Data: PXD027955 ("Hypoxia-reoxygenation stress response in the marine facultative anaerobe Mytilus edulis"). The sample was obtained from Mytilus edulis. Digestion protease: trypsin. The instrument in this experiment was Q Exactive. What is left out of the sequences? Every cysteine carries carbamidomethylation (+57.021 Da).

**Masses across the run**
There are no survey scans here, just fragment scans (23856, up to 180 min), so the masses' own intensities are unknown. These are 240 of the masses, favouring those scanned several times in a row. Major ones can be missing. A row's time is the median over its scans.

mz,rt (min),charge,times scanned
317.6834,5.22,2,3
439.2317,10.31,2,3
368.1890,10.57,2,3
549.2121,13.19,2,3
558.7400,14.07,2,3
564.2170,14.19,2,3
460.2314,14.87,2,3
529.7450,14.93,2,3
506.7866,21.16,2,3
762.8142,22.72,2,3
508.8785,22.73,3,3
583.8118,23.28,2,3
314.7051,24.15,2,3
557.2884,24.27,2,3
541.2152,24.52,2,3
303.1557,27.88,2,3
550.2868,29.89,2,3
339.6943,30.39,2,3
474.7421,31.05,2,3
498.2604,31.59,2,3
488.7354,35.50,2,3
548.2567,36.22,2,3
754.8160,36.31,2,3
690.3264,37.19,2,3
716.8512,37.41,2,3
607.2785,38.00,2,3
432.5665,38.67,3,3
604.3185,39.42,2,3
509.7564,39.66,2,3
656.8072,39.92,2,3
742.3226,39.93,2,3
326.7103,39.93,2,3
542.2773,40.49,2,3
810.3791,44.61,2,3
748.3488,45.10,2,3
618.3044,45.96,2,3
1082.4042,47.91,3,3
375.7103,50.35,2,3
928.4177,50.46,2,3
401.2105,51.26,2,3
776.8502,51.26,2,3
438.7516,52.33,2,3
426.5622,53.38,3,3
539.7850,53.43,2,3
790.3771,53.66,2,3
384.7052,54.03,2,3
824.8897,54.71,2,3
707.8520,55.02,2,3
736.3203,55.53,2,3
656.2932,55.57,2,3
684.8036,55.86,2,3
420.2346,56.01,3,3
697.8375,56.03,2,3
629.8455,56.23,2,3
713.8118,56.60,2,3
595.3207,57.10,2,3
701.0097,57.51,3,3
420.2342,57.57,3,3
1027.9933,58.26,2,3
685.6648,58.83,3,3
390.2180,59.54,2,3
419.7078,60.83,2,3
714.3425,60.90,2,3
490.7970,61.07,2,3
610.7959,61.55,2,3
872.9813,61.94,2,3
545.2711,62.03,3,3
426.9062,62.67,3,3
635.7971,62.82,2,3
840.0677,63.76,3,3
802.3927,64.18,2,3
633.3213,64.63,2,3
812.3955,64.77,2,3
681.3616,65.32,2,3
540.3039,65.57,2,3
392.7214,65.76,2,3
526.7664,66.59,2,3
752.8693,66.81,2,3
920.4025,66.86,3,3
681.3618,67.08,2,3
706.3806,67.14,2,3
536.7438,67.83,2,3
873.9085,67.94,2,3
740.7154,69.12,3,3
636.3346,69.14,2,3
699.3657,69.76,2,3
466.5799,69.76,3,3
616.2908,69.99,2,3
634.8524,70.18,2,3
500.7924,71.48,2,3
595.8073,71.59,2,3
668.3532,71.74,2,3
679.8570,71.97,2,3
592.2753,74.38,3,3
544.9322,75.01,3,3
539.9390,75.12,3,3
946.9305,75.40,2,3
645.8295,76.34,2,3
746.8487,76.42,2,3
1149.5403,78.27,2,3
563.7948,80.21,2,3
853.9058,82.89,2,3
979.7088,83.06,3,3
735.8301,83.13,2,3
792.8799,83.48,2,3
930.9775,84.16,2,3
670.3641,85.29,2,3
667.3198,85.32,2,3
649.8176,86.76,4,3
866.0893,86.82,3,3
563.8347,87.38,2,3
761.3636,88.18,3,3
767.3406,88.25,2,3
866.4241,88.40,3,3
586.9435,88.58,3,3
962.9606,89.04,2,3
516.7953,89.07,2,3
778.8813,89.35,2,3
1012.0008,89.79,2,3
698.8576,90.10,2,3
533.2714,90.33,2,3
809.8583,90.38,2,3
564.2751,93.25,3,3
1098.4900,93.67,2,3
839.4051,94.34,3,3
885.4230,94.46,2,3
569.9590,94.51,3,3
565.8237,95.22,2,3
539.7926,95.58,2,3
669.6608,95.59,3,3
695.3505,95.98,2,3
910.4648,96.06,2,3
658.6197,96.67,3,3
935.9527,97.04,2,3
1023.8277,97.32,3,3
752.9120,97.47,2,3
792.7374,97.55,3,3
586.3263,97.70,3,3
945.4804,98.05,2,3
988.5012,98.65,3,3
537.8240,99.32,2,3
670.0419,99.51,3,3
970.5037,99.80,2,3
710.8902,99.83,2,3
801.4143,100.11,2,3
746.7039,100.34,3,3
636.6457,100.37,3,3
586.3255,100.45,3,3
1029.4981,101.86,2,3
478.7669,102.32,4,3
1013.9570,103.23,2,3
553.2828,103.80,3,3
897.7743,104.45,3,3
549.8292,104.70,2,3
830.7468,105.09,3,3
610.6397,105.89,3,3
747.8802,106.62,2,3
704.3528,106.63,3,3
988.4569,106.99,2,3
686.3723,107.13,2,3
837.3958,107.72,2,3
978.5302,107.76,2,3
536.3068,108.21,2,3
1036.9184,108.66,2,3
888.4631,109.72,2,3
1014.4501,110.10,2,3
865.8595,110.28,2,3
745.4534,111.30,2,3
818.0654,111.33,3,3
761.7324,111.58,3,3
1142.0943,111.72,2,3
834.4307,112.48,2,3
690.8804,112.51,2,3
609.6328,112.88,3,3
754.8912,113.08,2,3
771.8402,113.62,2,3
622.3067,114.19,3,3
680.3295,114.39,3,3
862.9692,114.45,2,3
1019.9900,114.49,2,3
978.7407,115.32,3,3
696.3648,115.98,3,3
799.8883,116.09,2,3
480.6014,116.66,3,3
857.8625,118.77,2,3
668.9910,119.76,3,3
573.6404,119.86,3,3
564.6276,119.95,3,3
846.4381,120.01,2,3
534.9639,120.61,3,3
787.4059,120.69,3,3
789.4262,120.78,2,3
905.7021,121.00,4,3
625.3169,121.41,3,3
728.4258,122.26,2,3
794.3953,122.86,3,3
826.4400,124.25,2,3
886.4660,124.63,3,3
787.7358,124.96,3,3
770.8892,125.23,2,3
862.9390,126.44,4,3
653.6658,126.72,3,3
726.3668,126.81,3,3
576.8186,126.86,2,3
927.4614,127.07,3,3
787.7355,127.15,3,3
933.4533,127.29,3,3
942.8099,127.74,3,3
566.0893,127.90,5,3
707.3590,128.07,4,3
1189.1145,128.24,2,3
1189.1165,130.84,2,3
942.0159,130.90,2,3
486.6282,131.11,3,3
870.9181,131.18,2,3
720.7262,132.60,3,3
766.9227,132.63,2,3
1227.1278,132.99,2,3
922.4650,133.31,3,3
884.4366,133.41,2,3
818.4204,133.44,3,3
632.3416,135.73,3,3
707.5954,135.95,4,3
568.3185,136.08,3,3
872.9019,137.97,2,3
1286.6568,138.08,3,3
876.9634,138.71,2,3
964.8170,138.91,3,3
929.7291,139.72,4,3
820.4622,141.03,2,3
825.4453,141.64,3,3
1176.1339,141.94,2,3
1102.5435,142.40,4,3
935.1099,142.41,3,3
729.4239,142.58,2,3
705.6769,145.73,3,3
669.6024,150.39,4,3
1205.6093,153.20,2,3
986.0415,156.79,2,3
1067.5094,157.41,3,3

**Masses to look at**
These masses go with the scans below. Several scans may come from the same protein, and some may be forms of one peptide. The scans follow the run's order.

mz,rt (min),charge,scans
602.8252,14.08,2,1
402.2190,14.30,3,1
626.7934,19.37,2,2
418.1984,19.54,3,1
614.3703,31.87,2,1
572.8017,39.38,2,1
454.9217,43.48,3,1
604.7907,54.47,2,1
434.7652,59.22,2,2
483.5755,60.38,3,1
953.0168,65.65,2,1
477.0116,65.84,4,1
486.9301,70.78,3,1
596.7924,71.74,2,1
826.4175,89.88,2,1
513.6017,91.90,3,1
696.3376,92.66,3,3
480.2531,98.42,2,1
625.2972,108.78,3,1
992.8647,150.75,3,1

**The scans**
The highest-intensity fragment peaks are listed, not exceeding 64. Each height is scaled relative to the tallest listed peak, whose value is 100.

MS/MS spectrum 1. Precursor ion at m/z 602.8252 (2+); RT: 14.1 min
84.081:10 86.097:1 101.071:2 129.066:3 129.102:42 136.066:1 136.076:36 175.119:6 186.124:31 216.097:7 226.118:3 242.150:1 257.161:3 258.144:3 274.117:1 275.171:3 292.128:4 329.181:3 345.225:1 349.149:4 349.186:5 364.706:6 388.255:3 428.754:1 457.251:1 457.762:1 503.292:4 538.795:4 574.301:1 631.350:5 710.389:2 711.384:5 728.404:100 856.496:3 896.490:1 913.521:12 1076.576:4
Marked peaks: 728.404 y7, 136.076 imm(Y), 186.124 internal GK, 913.521 y9, 84.081 imm(K-NH3), 364.706 y7++, 175.119 y1, 349.186 internal YGK, 711.384 y7-NH3, 631.350 y6, 349.149 b4, 503.292 y5, 292.128 b3, 538.795 y10++, 1076.576 y10, 329.181 internal GTVA, 856.496 y8, 258.144 internal GTV, 226.118 internal PQ, 129.066 b2, 101.071 a2, 710.389 y7-H2O, 574.301 b6, 896.490 y9-NH3, 428.754 y8++, 345.225 y3, 274.117 b3-H2O
Potential peptides:
  GAYGKPQGTVAR, probability 0.99
Source protein: RP-L10e (MEDL_14295, A0A8S3QUV2)

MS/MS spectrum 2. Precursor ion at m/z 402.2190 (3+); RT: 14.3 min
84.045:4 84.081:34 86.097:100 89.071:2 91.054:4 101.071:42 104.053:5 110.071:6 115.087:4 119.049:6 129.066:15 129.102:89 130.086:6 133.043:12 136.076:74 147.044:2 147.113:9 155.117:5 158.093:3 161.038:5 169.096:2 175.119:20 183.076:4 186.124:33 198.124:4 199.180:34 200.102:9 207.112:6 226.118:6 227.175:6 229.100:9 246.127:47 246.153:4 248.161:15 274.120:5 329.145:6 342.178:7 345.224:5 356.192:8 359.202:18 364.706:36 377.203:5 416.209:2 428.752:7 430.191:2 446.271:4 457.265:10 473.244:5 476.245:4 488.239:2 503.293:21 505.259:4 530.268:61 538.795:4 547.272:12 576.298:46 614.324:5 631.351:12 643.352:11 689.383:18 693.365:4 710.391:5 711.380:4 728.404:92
The same neutral mass as scan 1, at another charge and at about the same time. Shared peaks include scan 1's y1, y3, y5, y6, y7, y7++, y8++ and y10++.
Marked peaks: 728.404 y7, 136.076 imm(Y), 101.071 a2, 364.706 y7++, 84.081 imm(K-NH3), 503.293 y5, 175.119 y1, 129.066 b2, 631.351 y6, 457.265 y9++, 356.192 y7-NH3++, 428.752 y8++, 710.391 y7-H2O, 614.324 y6-NH3, 274.120 b3-H2O, 345.224 y3, 84.045 imm(Q-NH3), 711.380 y7-NH3, 446.271 y4, 538.795 y10++, 246.153 y2, 158.093 y1-NH3
Potential peptides:
  GAYGKPQGTVAR, probability 0.99
Source protein: RP-L10e (MEDL_14295, A0A8S3QUV2)
Likely interfering peptide: CLGNPSR (2+, m/z 402.20): 359.202 y3, 473.244 y4, 530.268 y5, 643.352 y6

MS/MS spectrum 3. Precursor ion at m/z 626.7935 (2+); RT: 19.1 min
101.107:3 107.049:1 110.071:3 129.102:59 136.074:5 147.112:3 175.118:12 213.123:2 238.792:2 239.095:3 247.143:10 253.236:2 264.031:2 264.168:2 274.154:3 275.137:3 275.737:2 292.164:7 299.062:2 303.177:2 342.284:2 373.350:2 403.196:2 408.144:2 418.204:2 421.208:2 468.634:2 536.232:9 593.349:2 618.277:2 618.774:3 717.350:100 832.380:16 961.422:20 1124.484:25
Marked peaks: 717.350 y6, 1124.484 y9, 961.422 y8, 832.380 y7, 175.118 y1, 536.232 b4, 292.164 b2, 136.074 imm(Y), 274.154 b2-H2O, 275.137 b2-NH3, 618.774 p-NH3++ isotope, 101.107 a1, 421.208 b3, 618.277 p-NH3++, 403.196 b3-H2O, 418.204 y3, 264.168 a2
Potential peptides:
  KYEDPTTNER, probability 0.99
Source protein: Single-stranded DNA-binding protein (MEDL_68606, A0A8S3VKU0)

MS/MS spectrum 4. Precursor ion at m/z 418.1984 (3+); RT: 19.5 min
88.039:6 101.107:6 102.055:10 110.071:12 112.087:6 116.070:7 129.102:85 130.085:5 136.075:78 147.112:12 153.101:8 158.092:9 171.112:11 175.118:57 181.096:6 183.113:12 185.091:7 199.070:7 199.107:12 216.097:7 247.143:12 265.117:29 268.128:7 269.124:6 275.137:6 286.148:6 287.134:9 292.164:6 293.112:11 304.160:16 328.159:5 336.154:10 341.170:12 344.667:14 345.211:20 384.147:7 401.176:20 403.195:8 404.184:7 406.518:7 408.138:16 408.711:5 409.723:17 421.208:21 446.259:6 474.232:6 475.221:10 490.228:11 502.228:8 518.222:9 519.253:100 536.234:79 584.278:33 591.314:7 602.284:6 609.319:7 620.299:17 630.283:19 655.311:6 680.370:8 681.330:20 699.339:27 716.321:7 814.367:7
The same neutral mass as scan 3, at another charge and at about the same time. The peaks in common include scan 3's b2, b3, b4 and y1.
Marked peaks: 519.253 y4, 536.234 b4, 136.075 imm(Y), 175.118 y1, 265.117 internal YE-CO, 699.339 y6-H2O, 421.208 b3, 401.176 y3-NH3, 620.299 y5, 408.138 internal YED, 304.160 y2, 199.107 internal PT, 293.112 internal YE, 171.112 internal PT-CO, 102.055 imm(E), 158.092 y1-NH3, 518.222 b4-H2O, 287.134 y2-NH3, 403.195 b3-H2O, 502.228 y4-NH3, 716.321 b6-H2O, 814.367 y7-H2O, 216.097 internal TN, 404.184 b3-NH3, 275.137 b2-NH3, 292.164 b2, 88.039 imm(D), 112.087 imm(R-NH3), 181.096 internal PT-H2O, 286.148 y2-H2O, 101.107 a1, 602.284 y5-H2O
Potential peptides:
  KYEDPTTNER, probability 0.99
Source protein: Single-stranded DNA-binding protein (MEDL_68606, A0A8S3VKU0)

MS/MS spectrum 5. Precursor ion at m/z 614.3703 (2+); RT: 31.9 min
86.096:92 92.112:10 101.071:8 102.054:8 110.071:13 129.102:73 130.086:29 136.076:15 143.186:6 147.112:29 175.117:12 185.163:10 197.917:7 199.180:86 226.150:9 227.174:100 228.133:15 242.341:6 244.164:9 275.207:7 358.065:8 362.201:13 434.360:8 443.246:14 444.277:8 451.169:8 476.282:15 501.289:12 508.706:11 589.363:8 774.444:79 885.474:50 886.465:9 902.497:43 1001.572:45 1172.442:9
Marked peaks: 227.174 b2, 86.096 imm(L/I), 199.180 a2, 774.444 y7, 129.102 y1-H2O, 885.474 y8-NH3, 1001.572 y9, 902.497 y8, 130.086 y1-NH3, 147.112 y1, 476.282 y4, 228.133 internal VQ, 443.246 y8-NH3++, 501.289 y9++, 589.363 y5, 101.071 imm(Q), 275.207 y2
Potential peptides:
  LLVQGQLSNKK, probability 0.90
Source protein: Single-stranded DNA-binding protein (MEDL_68606, A0A8S3VKU0)

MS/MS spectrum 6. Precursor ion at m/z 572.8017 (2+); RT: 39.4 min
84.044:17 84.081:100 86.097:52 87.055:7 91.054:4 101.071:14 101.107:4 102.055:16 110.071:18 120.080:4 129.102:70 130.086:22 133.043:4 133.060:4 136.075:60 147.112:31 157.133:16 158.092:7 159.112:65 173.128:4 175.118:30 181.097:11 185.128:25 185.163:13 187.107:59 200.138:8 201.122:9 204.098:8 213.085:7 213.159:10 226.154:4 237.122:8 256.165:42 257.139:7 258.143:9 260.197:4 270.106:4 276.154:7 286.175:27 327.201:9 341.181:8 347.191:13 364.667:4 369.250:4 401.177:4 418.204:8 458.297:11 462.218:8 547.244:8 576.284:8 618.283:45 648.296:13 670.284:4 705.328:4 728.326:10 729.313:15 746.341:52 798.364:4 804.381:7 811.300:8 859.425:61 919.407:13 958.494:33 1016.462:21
Marked peaks: 159.112 a2, 859.425 y7, 187.107 b2, 86.097 imm(L/I), 746.341 y6, 618.283 y5, 958.494 y8, 175.118 y1, 286.175 b3, 84.044 imm(E-H2O), 102.055 imm(E), 729.313 y6-NH3, 101.071 imm(Q), 185.163 internal VL-CO, 728.326 y6-H2O, 213.159 internal VL, 418.204 y3, 547.244 y4, 87.055 imm(N), 158.092 y1-NH3, 401.177 y3-NH3, 364.667 y6-H2O++
Potential peptides:
  SVVLQAENER, probability 0.99
Source protein: APPL1 (MEDL_13480, A0A8S3QWJ6)

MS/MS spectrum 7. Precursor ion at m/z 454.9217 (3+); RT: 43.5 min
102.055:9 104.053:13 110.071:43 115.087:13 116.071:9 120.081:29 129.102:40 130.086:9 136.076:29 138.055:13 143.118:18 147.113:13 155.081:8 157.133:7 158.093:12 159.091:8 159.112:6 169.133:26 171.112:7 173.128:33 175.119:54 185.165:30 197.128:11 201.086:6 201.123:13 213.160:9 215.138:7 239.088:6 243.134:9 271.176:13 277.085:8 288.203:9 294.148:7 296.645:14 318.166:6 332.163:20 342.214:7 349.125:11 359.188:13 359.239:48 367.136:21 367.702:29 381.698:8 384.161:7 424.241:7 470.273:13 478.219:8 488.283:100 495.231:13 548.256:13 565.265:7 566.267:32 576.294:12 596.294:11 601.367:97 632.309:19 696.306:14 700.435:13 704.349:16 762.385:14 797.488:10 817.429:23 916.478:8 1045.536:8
Marked peaks: 488.283 y4, 601.367 y5, 175.119 y1, 359.239 y3, 110.071 imm(H), 566.267 b5, 185.165 internal VI-CO, 169.133 internal PV-CO, 367.136 b3, 332.163 b6++, 762.385 b7, 470.273 y4-H2O, 548.256 b5-H2O, 700.435 y6, 495.231 b4, 271.176 y2-NH3, 158.093 y1-NH3, 197.128 internal PV, 349.125 b3-H2O, 797.488 y7, 243.134 internal IE, 288.203 y2, 102.055 imm(E), 213.160 internal VI, 381.698 b7++, 215.138 internal IE-CO, 342.214 y3-NH3, 201.086 internal EA
Potential peptides:
  DNHKAPVIEALR, probability 0.99
Source protein: RP-L10e (MEDL_14295, A0A8S3QUV2)

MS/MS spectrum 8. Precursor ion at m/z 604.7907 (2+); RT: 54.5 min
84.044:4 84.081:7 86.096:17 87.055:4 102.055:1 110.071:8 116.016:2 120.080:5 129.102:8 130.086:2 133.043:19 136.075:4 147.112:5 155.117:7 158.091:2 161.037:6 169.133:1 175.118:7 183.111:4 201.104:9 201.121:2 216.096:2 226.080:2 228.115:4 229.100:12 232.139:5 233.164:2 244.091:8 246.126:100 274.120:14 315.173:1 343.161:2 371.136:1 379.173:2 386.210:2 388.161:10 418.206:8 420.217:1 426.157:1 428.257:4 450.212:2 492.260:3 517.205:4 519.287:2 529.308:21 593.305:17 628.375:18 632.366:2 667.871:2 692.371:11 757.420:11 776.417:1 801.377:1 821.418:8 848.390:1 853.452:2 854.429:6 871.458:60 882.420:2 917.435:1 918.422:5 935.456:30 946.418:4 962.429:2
Marked peaks: 246.126 a2, 871.458 y8-CH4SO, 935.456 y8, 529.308 y5-CH4SO, 133.043 a1, 628.375 y6-CH4SO, 593.305 y5, 86.096 imm(L/I), 274.120 b2, 757.420 y7-CH4SO, 692.371 y6, 388.161 b3, 821.418 y7, 244.091 internal NE, 175.118 y1, 232.139 y2, 918.422 y8-NH3, 517.205 b4, 87.055 imm(N), 84.044 imm(E-H2O), 183.111 internal VT-H2O, 428.257 y4-CH4SO, 492.260 y4, 343.161 internal NEV, 201.121 internal VT, 379.173 y3, 226.080 internal NE-H2O, 216.096 internal NE-CO, 158.091 y1-NH3, 102.055 imm(E), 371.136 b3-NH3, 315.173 y3-CH4SO
Potential peptides:
  CINEVTLM[Oxidation]GR, probability 0.99
Source protein: Single-stranded DNA-binding protein (MEDL_68606, A0A8S3VKU0)

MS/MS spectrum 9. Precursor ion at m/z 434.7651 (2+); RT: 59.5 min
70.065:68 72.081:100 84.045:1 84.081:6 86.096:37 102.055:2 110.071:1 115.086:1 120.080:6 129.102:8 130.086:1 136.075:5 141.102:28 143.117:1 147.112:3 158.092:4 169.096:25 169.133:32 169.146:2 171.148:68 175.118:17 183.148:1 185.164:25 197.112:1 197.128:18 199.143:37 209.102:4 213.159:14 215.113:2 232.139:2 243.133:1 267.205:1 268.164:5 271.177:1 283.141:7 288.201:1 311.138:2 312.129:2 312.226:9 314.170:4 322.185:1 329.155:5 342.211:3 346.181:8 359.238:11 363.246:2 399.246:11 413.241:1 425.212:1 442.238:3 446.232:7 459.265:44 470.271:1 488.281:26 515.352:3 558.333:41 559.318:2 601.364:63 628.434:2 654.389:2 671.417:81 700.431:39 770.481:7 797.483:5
Against scan 7, the neutral mass is about 494.23 Da lighter. Recurring here: that scan's y1, y2, y3, y4, y5, y6 and y7. Moved by the same mass: that scan's b7 to 268.164 (b3 here).
Marked peaks: 72.081 imm(V), 70.065 imm(P), 601.364 y5, 700.431 y6, 86.096 imm(L/I), 169.133 internal PV-CO, 141.102 a2, 488.281 y4, 169.096 b2, 185.164 internal VI-CO, 197.128 internal PV, 175.118 y1, 213.159 internal VI, 399.246 y7++, 359.238 y3, 268.164 b3, 797.483 y7, 314.170 internal IEA, 158.092 y1-NH3, 342.211 y3-NH3, 102.055 imm(E), 470.271 y4-H2O, 84.045 imm(E-H2O), 288.201 y2, 271.177 y2-NH3, 243.133 internal IE
Potential peptides:
  APVIEALR, probability 0.99
Source protein: RP-L10e (MEDL_14295, A0A8S3QUV2)

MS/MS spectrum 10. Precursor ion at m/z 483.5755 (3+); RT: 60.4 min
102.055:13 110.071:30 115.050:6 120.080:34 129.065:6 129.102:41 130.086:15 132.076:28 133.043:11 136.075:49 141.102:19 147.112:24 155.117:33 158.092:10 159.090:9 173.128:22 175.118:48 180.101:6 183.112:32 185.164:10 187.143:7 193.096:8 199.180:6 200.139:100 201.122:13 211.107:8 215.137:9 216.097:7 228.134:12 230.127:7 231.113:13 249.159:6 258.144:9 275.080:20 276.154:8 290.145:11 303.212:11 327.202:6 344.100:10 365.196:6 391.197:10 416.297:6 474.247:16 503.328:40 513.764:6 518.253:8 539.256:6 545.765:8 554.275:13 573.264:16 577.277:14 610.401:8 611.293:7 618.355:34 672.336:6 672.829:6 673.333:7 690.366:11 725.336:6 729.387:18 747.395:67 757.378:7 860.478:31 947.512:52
Marked peaks: 200.139 a2, 747.395 y6, 947.512 y8, 175.118 y1, 503.328 y4, 618.355 y5, 183.112 internal SI-H2O, 860.478 y7, 173.128 internal SI-CO, 275.080 internal NC, 729.387 y6-H2O, 554.275 y9++, 102.055 imm(E), 201.122 internal SI, 228.134 b2, 303.212 y2, 133.043 imm(C(cam)), 158.092 y1-NH3, 211.107 b2-NH3, 545.765 y9-NH3++, 611.293 y10++, 365.196 y6-H2O++, 416.297 y3
Potential peptides:
  NINCSIEDSLKR, probability 0.99
Source protein: hydroxymethylglutaryl-CoA lyase (MEDL_30552, A0A8S3SFH5)

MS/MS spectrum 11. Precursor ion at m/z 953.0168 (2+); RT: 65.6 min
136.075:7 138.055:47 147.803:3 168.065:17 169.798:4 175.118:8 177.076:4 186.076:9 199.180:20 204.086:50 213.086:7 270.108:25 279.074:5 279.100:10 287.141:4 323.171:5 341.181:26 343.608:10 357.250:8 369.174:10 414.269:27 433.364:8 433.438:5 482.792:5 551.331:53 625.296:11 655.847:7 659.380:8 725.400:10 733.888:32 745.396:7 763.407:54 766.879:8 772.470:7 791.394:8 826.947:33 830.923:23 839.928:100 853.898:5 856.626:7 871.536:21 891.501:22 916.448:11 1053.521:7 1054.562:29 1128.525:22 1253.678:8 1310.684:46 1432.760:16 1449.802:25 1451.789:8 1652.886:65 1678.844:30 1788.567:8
Marked peaks: 839.928 y16++, 763.407 y7, 551.331 y5, 1310.684 y12, 733.888 y14++, 1678.844 y16, 1054.562 y9, 414.269 y4, 341.181 internal KPD, 270.108 internal PDG, 830.923 y16-H2O++, 891.501 y8, 199.180 a2, 369.174 internal PDGV, 1253.678 y11, 357.250 y3, 791.394 y15++, 136.075 imm(Y), 213.086 internal PD, 745.396 y7-H2O, 655.847 y12++
Potential peptides:
  LIPDGVGAQYKPDHGPLK, probability 0.99
Source protein: RP-L10e (MEDL_14295, A0A8S3QUV2)

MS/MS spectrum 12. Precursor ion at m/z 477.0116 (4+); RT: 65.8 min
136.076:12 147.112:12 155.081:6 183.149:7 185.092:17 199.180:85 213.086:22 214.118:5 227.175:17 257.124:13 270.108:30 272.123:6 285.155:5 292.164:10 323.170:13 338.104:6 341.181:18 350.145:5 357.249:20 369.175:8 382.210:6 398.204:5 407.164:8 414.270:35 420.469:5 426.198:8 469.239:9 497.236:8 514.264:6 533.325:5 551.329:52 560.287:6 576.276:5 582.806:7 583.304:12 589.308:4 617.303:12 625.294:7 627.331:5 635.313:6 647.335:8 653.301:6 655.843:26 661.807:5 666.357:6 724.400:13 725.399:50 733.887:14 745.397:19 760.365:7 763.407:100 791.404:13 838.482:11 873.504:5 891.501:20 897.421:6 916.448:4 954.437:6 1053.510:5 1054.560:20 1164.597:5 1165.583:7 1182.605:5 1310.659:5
The same neutral mass as scan 11, at another charge and at about the same time. Recurring here: that scan's y4, y5, y7, y8, y9, y12++, y14++ and y15++.
Marked peaks: 763.407 y7, 199.180 a2, 551.329 y5, 414.270 y4, 270.108 internal PDG, 655.843 y12++, 213.086 internal PD, 1054.560 y9, 891.501 y8, 357.249 y3, 745.397 y7-H2O, 341.181 internal KPD, 185.092 internal PD-CO, 227.175 b2, 733.887 y14++, 791.404 y15++, 257.124 internal GAQ, 617.303 internal PDHGPL, 136.076 imm(Y), 583.304 y10-NH3++, 147.112 y1, 292.164 internal YK, 497.236 internal PDGVGA, 369.175 internal PDGV, 647.335 y12-NH3++, 407.164 internal PDHG, 426.198 internal PDGVG, 582.806 y10-H2O++, 1165.583 y10-NH3, 666.357 y6, 155.081 internal GP, 560.287 y16+++, 382.210 y7++, 272.123 internal DGV, 214.118 internal GVG, 350.145 internal PDH, 420.469 y16++++, 627.331 y11++, 285.155 internal GVGA
Potential peptides:
  LIPDGVGAQYKPDHGPLK, probability 0.99
Source protein: RP-L10e (MEDL_14295, A0A8S3QUV2)

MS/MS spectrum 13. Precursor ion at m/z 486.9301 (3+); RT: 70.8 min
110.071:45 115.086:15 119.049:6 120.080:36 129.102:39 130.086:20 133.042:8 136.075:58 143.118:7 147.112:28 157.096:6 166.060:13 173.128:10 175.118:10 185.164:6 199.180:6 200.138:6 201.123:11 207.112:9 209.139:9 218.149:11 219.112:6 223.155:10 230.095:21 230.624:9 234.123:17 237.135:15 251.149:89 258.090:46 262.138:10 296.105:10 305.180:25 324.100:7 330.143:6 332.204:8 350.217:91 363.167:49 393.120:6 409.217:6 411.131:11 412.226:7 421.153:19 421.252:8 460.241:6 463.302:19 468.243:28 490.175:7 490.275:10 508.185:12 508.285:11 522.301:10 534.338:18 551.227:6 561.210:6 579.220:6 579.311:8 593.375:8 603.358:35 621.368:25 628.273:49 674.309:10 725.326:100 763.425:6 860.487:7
Marked peaks: 725.326 y6, 350.217 b3, 251.149 b2, 136.075 imm(Y), 363.167 y6++, 628.273 y5, 258.090 internal PC, 110.071 imm(H), 129.102 y1-H2O, 603.358 b6-H2O, 468.243 y4, 147.112 y1, 621.368 b6, 305.180 y3, 230.095 internal PC-CO, 130.086 y1-NH3, 421.153 internal PCY, 463.302 b4, 534.338 b5, 237.135 internal HV, 508.185 internal PCYS, 411.131 internal CYS, 218.149 y2, 201.123 y2-NH3, 223.155 a2, 296.105 internal CY-CO, 209.139 internal HV-CO, 593.375 a6, 421.252 internal HVIA, 133.042 imm(C(cam)), 332.204 b3-H2O, 324.100 internal CY, 393.120 internal CYS-H2O, 579.220 internal PCYSA, 200.138 y2-H2O
Potential peptides:
  LHVIASLPCYSAK, probability 0.99
Source protein: Fe-S oxidoreductase (MEDL_30065, A0A8S3SE58)

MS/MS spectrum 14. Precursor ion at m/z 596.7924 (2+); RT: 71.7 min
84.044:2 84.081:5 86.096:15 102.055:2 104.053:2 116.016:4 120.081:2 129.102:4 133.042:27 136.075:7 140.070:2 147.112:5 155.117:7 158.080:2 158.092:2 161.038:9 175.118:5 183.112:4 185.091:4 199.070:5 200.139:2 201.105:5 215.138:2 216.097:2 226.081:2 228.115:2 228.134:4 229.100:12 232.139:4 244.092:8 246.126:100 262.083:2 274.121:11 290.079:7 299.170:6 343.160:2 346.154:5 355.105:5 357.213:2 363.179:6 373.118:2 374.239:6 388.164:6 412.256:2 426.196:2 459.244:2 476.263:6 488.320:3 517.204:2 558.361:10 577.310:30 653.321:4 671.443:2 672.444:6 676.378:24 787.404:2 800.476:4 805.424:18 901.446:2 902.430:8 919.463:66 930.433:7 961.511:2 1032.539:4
Relative to scan 8, the neutral mass is about 16.00 Da lighter. The peaks in common include that scan's b2, b3, b4, y1 and y2. Shifted by that mass: scan 8's y3 to 363.179, y4 to 476.263, y5 to 577.310, y6 to 676.378, y7 to 805.424.
Marked peaks: 246.126 a2, 919.463 y8, 577.310 y5, 133.042 a1, 676.378 y6, 805.424 y7, 86.096 imm(L/I), 274.121 b2, 902.430 y8-NH3, 244.092 internal NE, 476.263 y4, 388.164 b3, 363.179 y3, 175.118 y1, 346.154 y3-NH3, 232.139 y2, 228.134 internal IN, 1032.539 y9, 216.097 internal NE-CO, 343.160 internal NEV, 200.139 internal IN-CO, 104.053 imm(M), 158.092 y1-NH3, 787.404 y7-H2O, 102.055 imm(E), 901.446 y8-H2O, 215.138 internal TL, 226.081 internal NE-H2O, 517.204 b4, 84.044 imm(E-H2O)
Potential peptides:
  CINEVTLMGR, probability 0.99
Source protein: Single-stranded DNA-binding protein (MEDL_68606, A0A8S3VKU0)

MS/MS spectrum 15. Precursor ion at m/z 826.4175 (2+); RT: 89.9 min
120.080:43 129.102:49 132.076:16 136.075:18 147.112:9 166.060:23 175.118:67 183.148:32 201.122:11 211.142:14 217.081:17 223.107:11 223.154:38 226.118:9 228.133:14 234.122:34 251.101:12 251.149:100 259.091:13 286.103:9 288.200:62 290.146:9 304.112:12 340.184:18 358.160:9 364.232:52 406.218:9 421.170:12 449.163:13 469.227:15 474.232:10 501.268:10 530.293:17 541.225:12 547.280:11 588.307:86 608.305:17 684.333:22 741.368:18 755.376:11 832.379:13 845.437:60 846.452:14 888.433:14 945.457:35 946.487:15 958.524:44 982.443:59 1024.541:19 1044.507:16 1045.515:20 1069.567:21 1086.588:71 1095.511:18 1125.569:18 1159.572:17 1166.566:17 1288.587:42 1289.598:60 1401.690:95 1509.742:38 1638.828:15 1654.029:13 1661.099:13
Marked peaks: 251.149 b2, 1401.690 y12, 588.307 y5, 175.118 y1, 1289.598 y11 isotope, 364.232 b3, 1288.587 y11, 223.154 a2, 945.457 y8, 1159.572 y10, 608.305 b5, 832.379 y7, 358.160 internal LED
Potential peptides:
  LHLEDVLEDSPQTR, probability 0.99
Source protein: APPL1 (MEDL_13480, A0A8S3QWJ6)

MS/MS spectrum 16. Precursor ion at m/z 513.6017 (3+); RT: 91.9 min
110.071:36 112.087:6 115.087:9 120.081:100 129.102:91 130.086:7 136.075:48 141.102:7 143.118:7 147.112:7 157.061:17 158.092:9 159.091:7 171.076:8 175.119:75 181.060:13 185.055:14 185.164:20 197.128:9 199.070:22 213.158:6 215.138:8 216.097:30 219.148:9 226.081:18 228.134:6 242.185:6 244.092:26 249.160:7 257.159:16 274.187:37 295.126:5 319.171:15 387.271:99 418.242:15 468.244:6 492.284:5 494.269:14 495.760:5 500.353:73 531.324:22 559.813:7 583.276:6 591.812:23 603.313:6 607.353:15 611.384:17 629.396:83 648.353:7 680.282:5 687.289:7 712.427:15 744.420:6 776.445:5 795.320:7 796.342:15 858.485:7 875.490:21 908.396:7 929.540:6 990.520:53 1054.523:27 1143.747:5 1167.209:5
Marked peaks: 387.271 y3, 629.396 y5, 175.119 y1, 500.353 y4, 990.520 y8-CH4SO, 136.075 imm(Y), 274.187 y2, 216.097 a2, 1054.523 y8, 244.092 b2, 591.812 y9++, 185.164 internal LV-CO, 226.081 b2-H2O, 611.384 y5-H2O, 257.159 y2-NH3, 158.092 y1-NH3, 648.353 y10++, 559.813 y9-CH4SO++, 242.185 internal LK, 583.276 b5-NH3, 213.158 internal LV, 468.244 b4-NH3, 112.087 imm(R-NH3)
Potential peptides:
  NELKDYM[Oxidation]ELLVR, probability 0.99
Source protein: Fe-S oxidoreductase (MEDL_30065, A0A8S3SE58)

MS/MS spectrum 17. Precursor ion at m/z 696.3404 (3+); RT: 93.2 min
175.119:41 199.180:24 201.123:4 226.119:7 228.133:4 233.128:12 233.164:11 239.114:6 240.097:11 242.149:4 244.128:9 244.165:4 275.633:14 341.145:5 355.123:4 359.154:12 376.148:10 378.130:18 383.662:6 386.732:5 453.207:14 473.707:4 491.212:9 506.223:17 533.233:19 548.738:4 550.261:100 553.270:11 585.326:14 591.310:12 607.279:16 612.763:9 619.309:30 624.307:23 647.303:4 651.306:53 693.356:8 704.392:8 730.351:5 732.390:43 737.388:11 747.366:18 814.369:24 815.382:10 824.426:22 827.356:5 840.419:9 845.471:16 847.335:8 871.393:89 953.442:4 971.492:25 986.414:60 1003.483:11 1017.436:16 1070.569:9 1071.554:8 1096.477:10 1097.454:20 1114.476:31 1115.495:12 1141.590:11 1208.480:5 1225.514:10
Marked peaks: 175.119 y1, 971.492 y8, 624.307 y5, 824.426 y7, 1017.436 b9, 607.279 y5-NH3, 1141.590 y10, 737.388 y6, 553.270 y4, 1070.569 y9, 847.335 b7, 953.442 b9-CH4SO, 473.707 b8++
Potential peptides:
  GREDM[Oxidation]NQVAVFSLATNYR, probability 0.99
Source protein: Single-stranded DNA-binding protein (MEDL_68606, A0A8S3VKU0)

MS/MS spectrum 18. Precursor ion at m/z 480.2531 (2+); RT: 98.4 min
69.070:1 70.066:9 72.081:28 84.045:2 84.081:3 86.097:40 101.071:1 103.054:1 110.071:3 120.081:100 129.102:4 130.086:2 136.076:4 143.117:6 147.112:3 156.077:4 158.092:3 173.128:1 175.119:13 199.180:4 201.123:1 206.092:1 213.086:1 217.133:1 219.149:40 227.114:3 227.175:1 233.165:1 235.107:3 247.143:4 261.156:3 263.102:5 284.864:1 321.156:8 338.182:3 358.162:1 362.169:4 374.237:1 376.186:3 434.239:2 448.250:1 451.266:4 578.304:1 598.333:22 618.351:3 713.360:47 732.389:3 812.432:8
Marked peaks: 120.081 imm(F), 713.360 y5, 86.097 imm(L/I), 219.149 a2, 72.081 imm(V), 598.333 y4, 175.119 y1, 812.432 y6, 321.156 y2-NH3, 263.102 internal DF, 362.169 b3, 136.076 imm(Y), 451.266 y3, 247.143 b2, 376.186 internal DFL, 235.107 internal DF-CO, 338.182 y2, 158.092 y1-NH3, 434.239 y3-NH3
Potential peptides:
  FVDFLYR, probability 0.99
Source protein: Fe-S oxidoreductase (MEDL_30065, A0A8S3SE58)

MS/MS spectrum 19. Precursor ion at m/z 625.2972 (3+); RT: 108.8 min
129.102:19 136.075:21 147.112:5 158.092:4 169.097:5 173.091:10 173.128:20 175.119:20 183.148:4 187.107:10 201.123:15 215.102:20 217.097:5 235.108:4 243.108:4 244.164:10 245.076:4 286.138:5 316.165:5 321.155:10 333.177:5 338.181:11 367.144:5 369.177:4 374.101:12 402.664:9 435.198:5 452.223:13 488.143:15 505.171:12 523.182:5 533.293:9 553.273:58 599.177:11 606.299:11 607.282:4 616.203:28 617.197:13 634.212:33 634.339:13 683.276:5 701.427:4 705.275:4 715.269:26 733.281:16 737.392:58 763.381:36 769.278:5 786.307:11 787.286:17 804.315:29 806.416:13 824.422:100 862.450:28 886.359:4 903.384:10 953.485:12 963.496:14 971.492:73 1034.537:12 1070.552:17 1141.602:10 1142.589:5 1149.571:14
Relative to scan 17, the neutral mass is about 213.13 Da lighter. Shared peaks include scan 17's y1, y4, y6, y7, y8, y9 and y10. Shifted by that mass: that scan's b7 to 634.212 (b5 here), b9 to 804.315 (b7 here).
Marked peaks: 824.422 y7, 971.492 y8, 553.273 y4, 737.392 y6, 634.212 b5, 804.315 b7, 616.203 b5-H2O, 715.269 b6-H2O, 136.075 imm(Y), 173.128 internal SL-CO, 175.119 y1, 1070.552 y9, 787.286 b7-NH3, 733.281 b6, 488.143 b4-H2O, 201.123 internal SL, 452.223 y3, 806.416 y7-H2O, 374.101 b3-H2O, 505.171 internal DM[Oxidation]NQ, 953.485 y8-H2O, 606.299 y5-H2O, 338.181 y2, 786.307 b7-H2O, 903.384 b8, 321.155 y2-NH3, 173.091 internal AT, 1141.602 y10, 435.198 y3-NH3, 217.097 internal FS-H2O, 235.108 internal FS, 886.359 b8-NH3, 243.108 internal NQ, 607.282 y5-NH3, 158.092 y1-NH3, 245.076 b2
Potential peptides:
  EDM[Oxidation]NQVAVFSLATNYR, probability 0.99
Source protein: Single-stranded DNA-binding protein (MEDL_68606, A0A8S3VKU0)

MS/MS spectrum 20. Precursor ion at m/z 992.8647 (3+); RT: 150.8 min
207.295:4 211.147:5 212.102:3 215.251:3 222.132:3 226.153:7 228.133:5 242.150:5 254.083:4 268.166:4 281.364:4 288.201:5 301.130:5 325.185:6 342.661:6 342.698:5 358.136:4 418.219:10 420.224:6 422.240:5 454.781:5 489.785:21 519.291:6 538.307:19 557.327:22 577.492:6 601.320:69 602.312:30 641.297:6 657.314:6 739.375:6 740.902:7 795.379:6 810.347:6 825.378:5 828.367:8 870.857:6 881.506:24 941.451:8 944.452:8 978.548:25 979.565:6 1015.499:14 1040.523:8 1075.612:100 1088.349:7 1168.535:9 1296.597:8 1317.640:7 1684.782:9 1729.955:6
Marked peaks: 1075.612 y10, 978.548 y9, 881.506 y8, 557.327 y5, 489.785 y9++, 538.307 y10++, 941.451 b8, 1040.523 b9, 828.367 b7, 1317.640 b11, 810.347 b7-H2O, 519.291 internal PPPQV, 325.185 internal NPL, 420.224 internal PPPQ, 422.240 internal PPQV, 242.150 internal LQ, 228.133 internal QV, 268.166 internal PLG, 222.132 y4-NH3++, 212.102 internal NP
Potential peptides:
  QDDLQLDLVYNPLGGFLPPPQVPLAEK, probability 0.90
Source protein: Fe-S oxidoreductase (MEDL_30065, A0A8S3SE58)

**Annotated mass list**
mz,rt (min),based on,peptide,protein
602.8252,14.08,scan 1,GAYGKPQGTVAR,RP-L10e (A0A8S3QUV2)
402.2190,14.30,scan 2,GAYGKPQGTVAR,RP-L10e (A0A8S3QUV2)
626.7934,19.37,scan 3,KYEDPTTNER,Single-stranded DNA-binding protein (A0A8S3VKU0)
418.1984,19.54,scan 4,KYEDPTTNER,Single-stranded DNA-binding protein (A0A8S3VKU0)
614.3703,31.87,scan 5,LLVQGQLSNKK,Single-stranded DNA-binding protein (A0A8S3VKU0)
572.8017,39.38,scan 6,SVVLQAENER,APPL1 (A0A8S3QWJ6)
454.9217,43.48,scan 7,DNHKAPVIEALR,RP-L10e (A0A8S3QUV2)
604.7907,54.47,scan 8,CINEVTLM[Oxidation]GR,Single-stranded DNA-binding protein (A0A8S3VKU0)
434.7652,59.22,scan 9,APVIEALR,RP-L10e (A0A8S3QUV2)
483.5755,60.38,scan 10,NINCSIEDSLKR,hydroxymethylglutaryl-CoA lyase (A0A8S3SFH5)
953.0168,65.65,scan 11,LIPDGVGAQYKPDHGPLK,RP-L10e (A0A8S3QUV2)
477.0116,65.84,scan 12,LIPDGVGAQYKPDHGPLK,RP-L10e (A0A8S3QUV2)
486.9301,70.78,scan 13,LHVIASLPCYSAK,Fe-S oxidoreductase (A0A8S3SE58)
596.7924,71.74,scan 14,CINEVTLMGR,Single-stranded DNA-binding protein (A0A8S3VKU0)
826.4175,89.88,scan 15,LHLEDVLEDSPQTR,APPL1 (A0A8S3QWJ6)
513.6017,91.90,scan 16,NELKDYM[Oxidation]ELLVR,Fe-S oxidoreductase (A0A8S3SE58)
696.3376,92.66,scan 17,GREDM[Oxidation]NQVAVFSLATNYR,Single-stranded DNA-binding protein (A0A8S3VKU0)
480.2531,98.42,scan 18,FVDFLYR,Fe-S oxidoreductase (A0A8S3SE58)
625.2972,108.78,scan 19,EDM[Oxidation]NQVAVFSLATNYR,Single-stranded DNA-binding protein (A0A8S3VKU0)
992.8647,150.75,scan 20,QDDLQLDLVYNPLGGFLPPPQVPLAEK,Fe-S oxidoreductase (A0A8S3SE58)

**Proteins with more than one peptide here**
- Scans 1, 2, 7, 9, 11 and 12: 4 peptides of RP-L10e (MEDL_14295, A0A8S3QUV2). These scans cover residues 117-128, 142-153 and 190-207 of its 213 residues.
- Scans 3, 4, 5, 8, 14, 17 and 19: 5 peptides of Single-stranded DNA-binding protein (MEDL_68606, A0A8S3VKU0). These scans cover residues 32-41, 50-67 and 106-125 of its 164 residues.
- Scans 6 and 15: 2 peptides of APPL1 (MEDL_13480, A0A8S3QWJ6). These scans cover residues 7-20 and 356-365 of its 484 residues.
- Scans 13, 16, 18 and 20: 4 peptides of Fe-S oxidoreductase (MEDL_30065, A0A8S3SE58). These scans cover residues 170-182, 211-237, 264-270 and 272-283 of its 360 residues.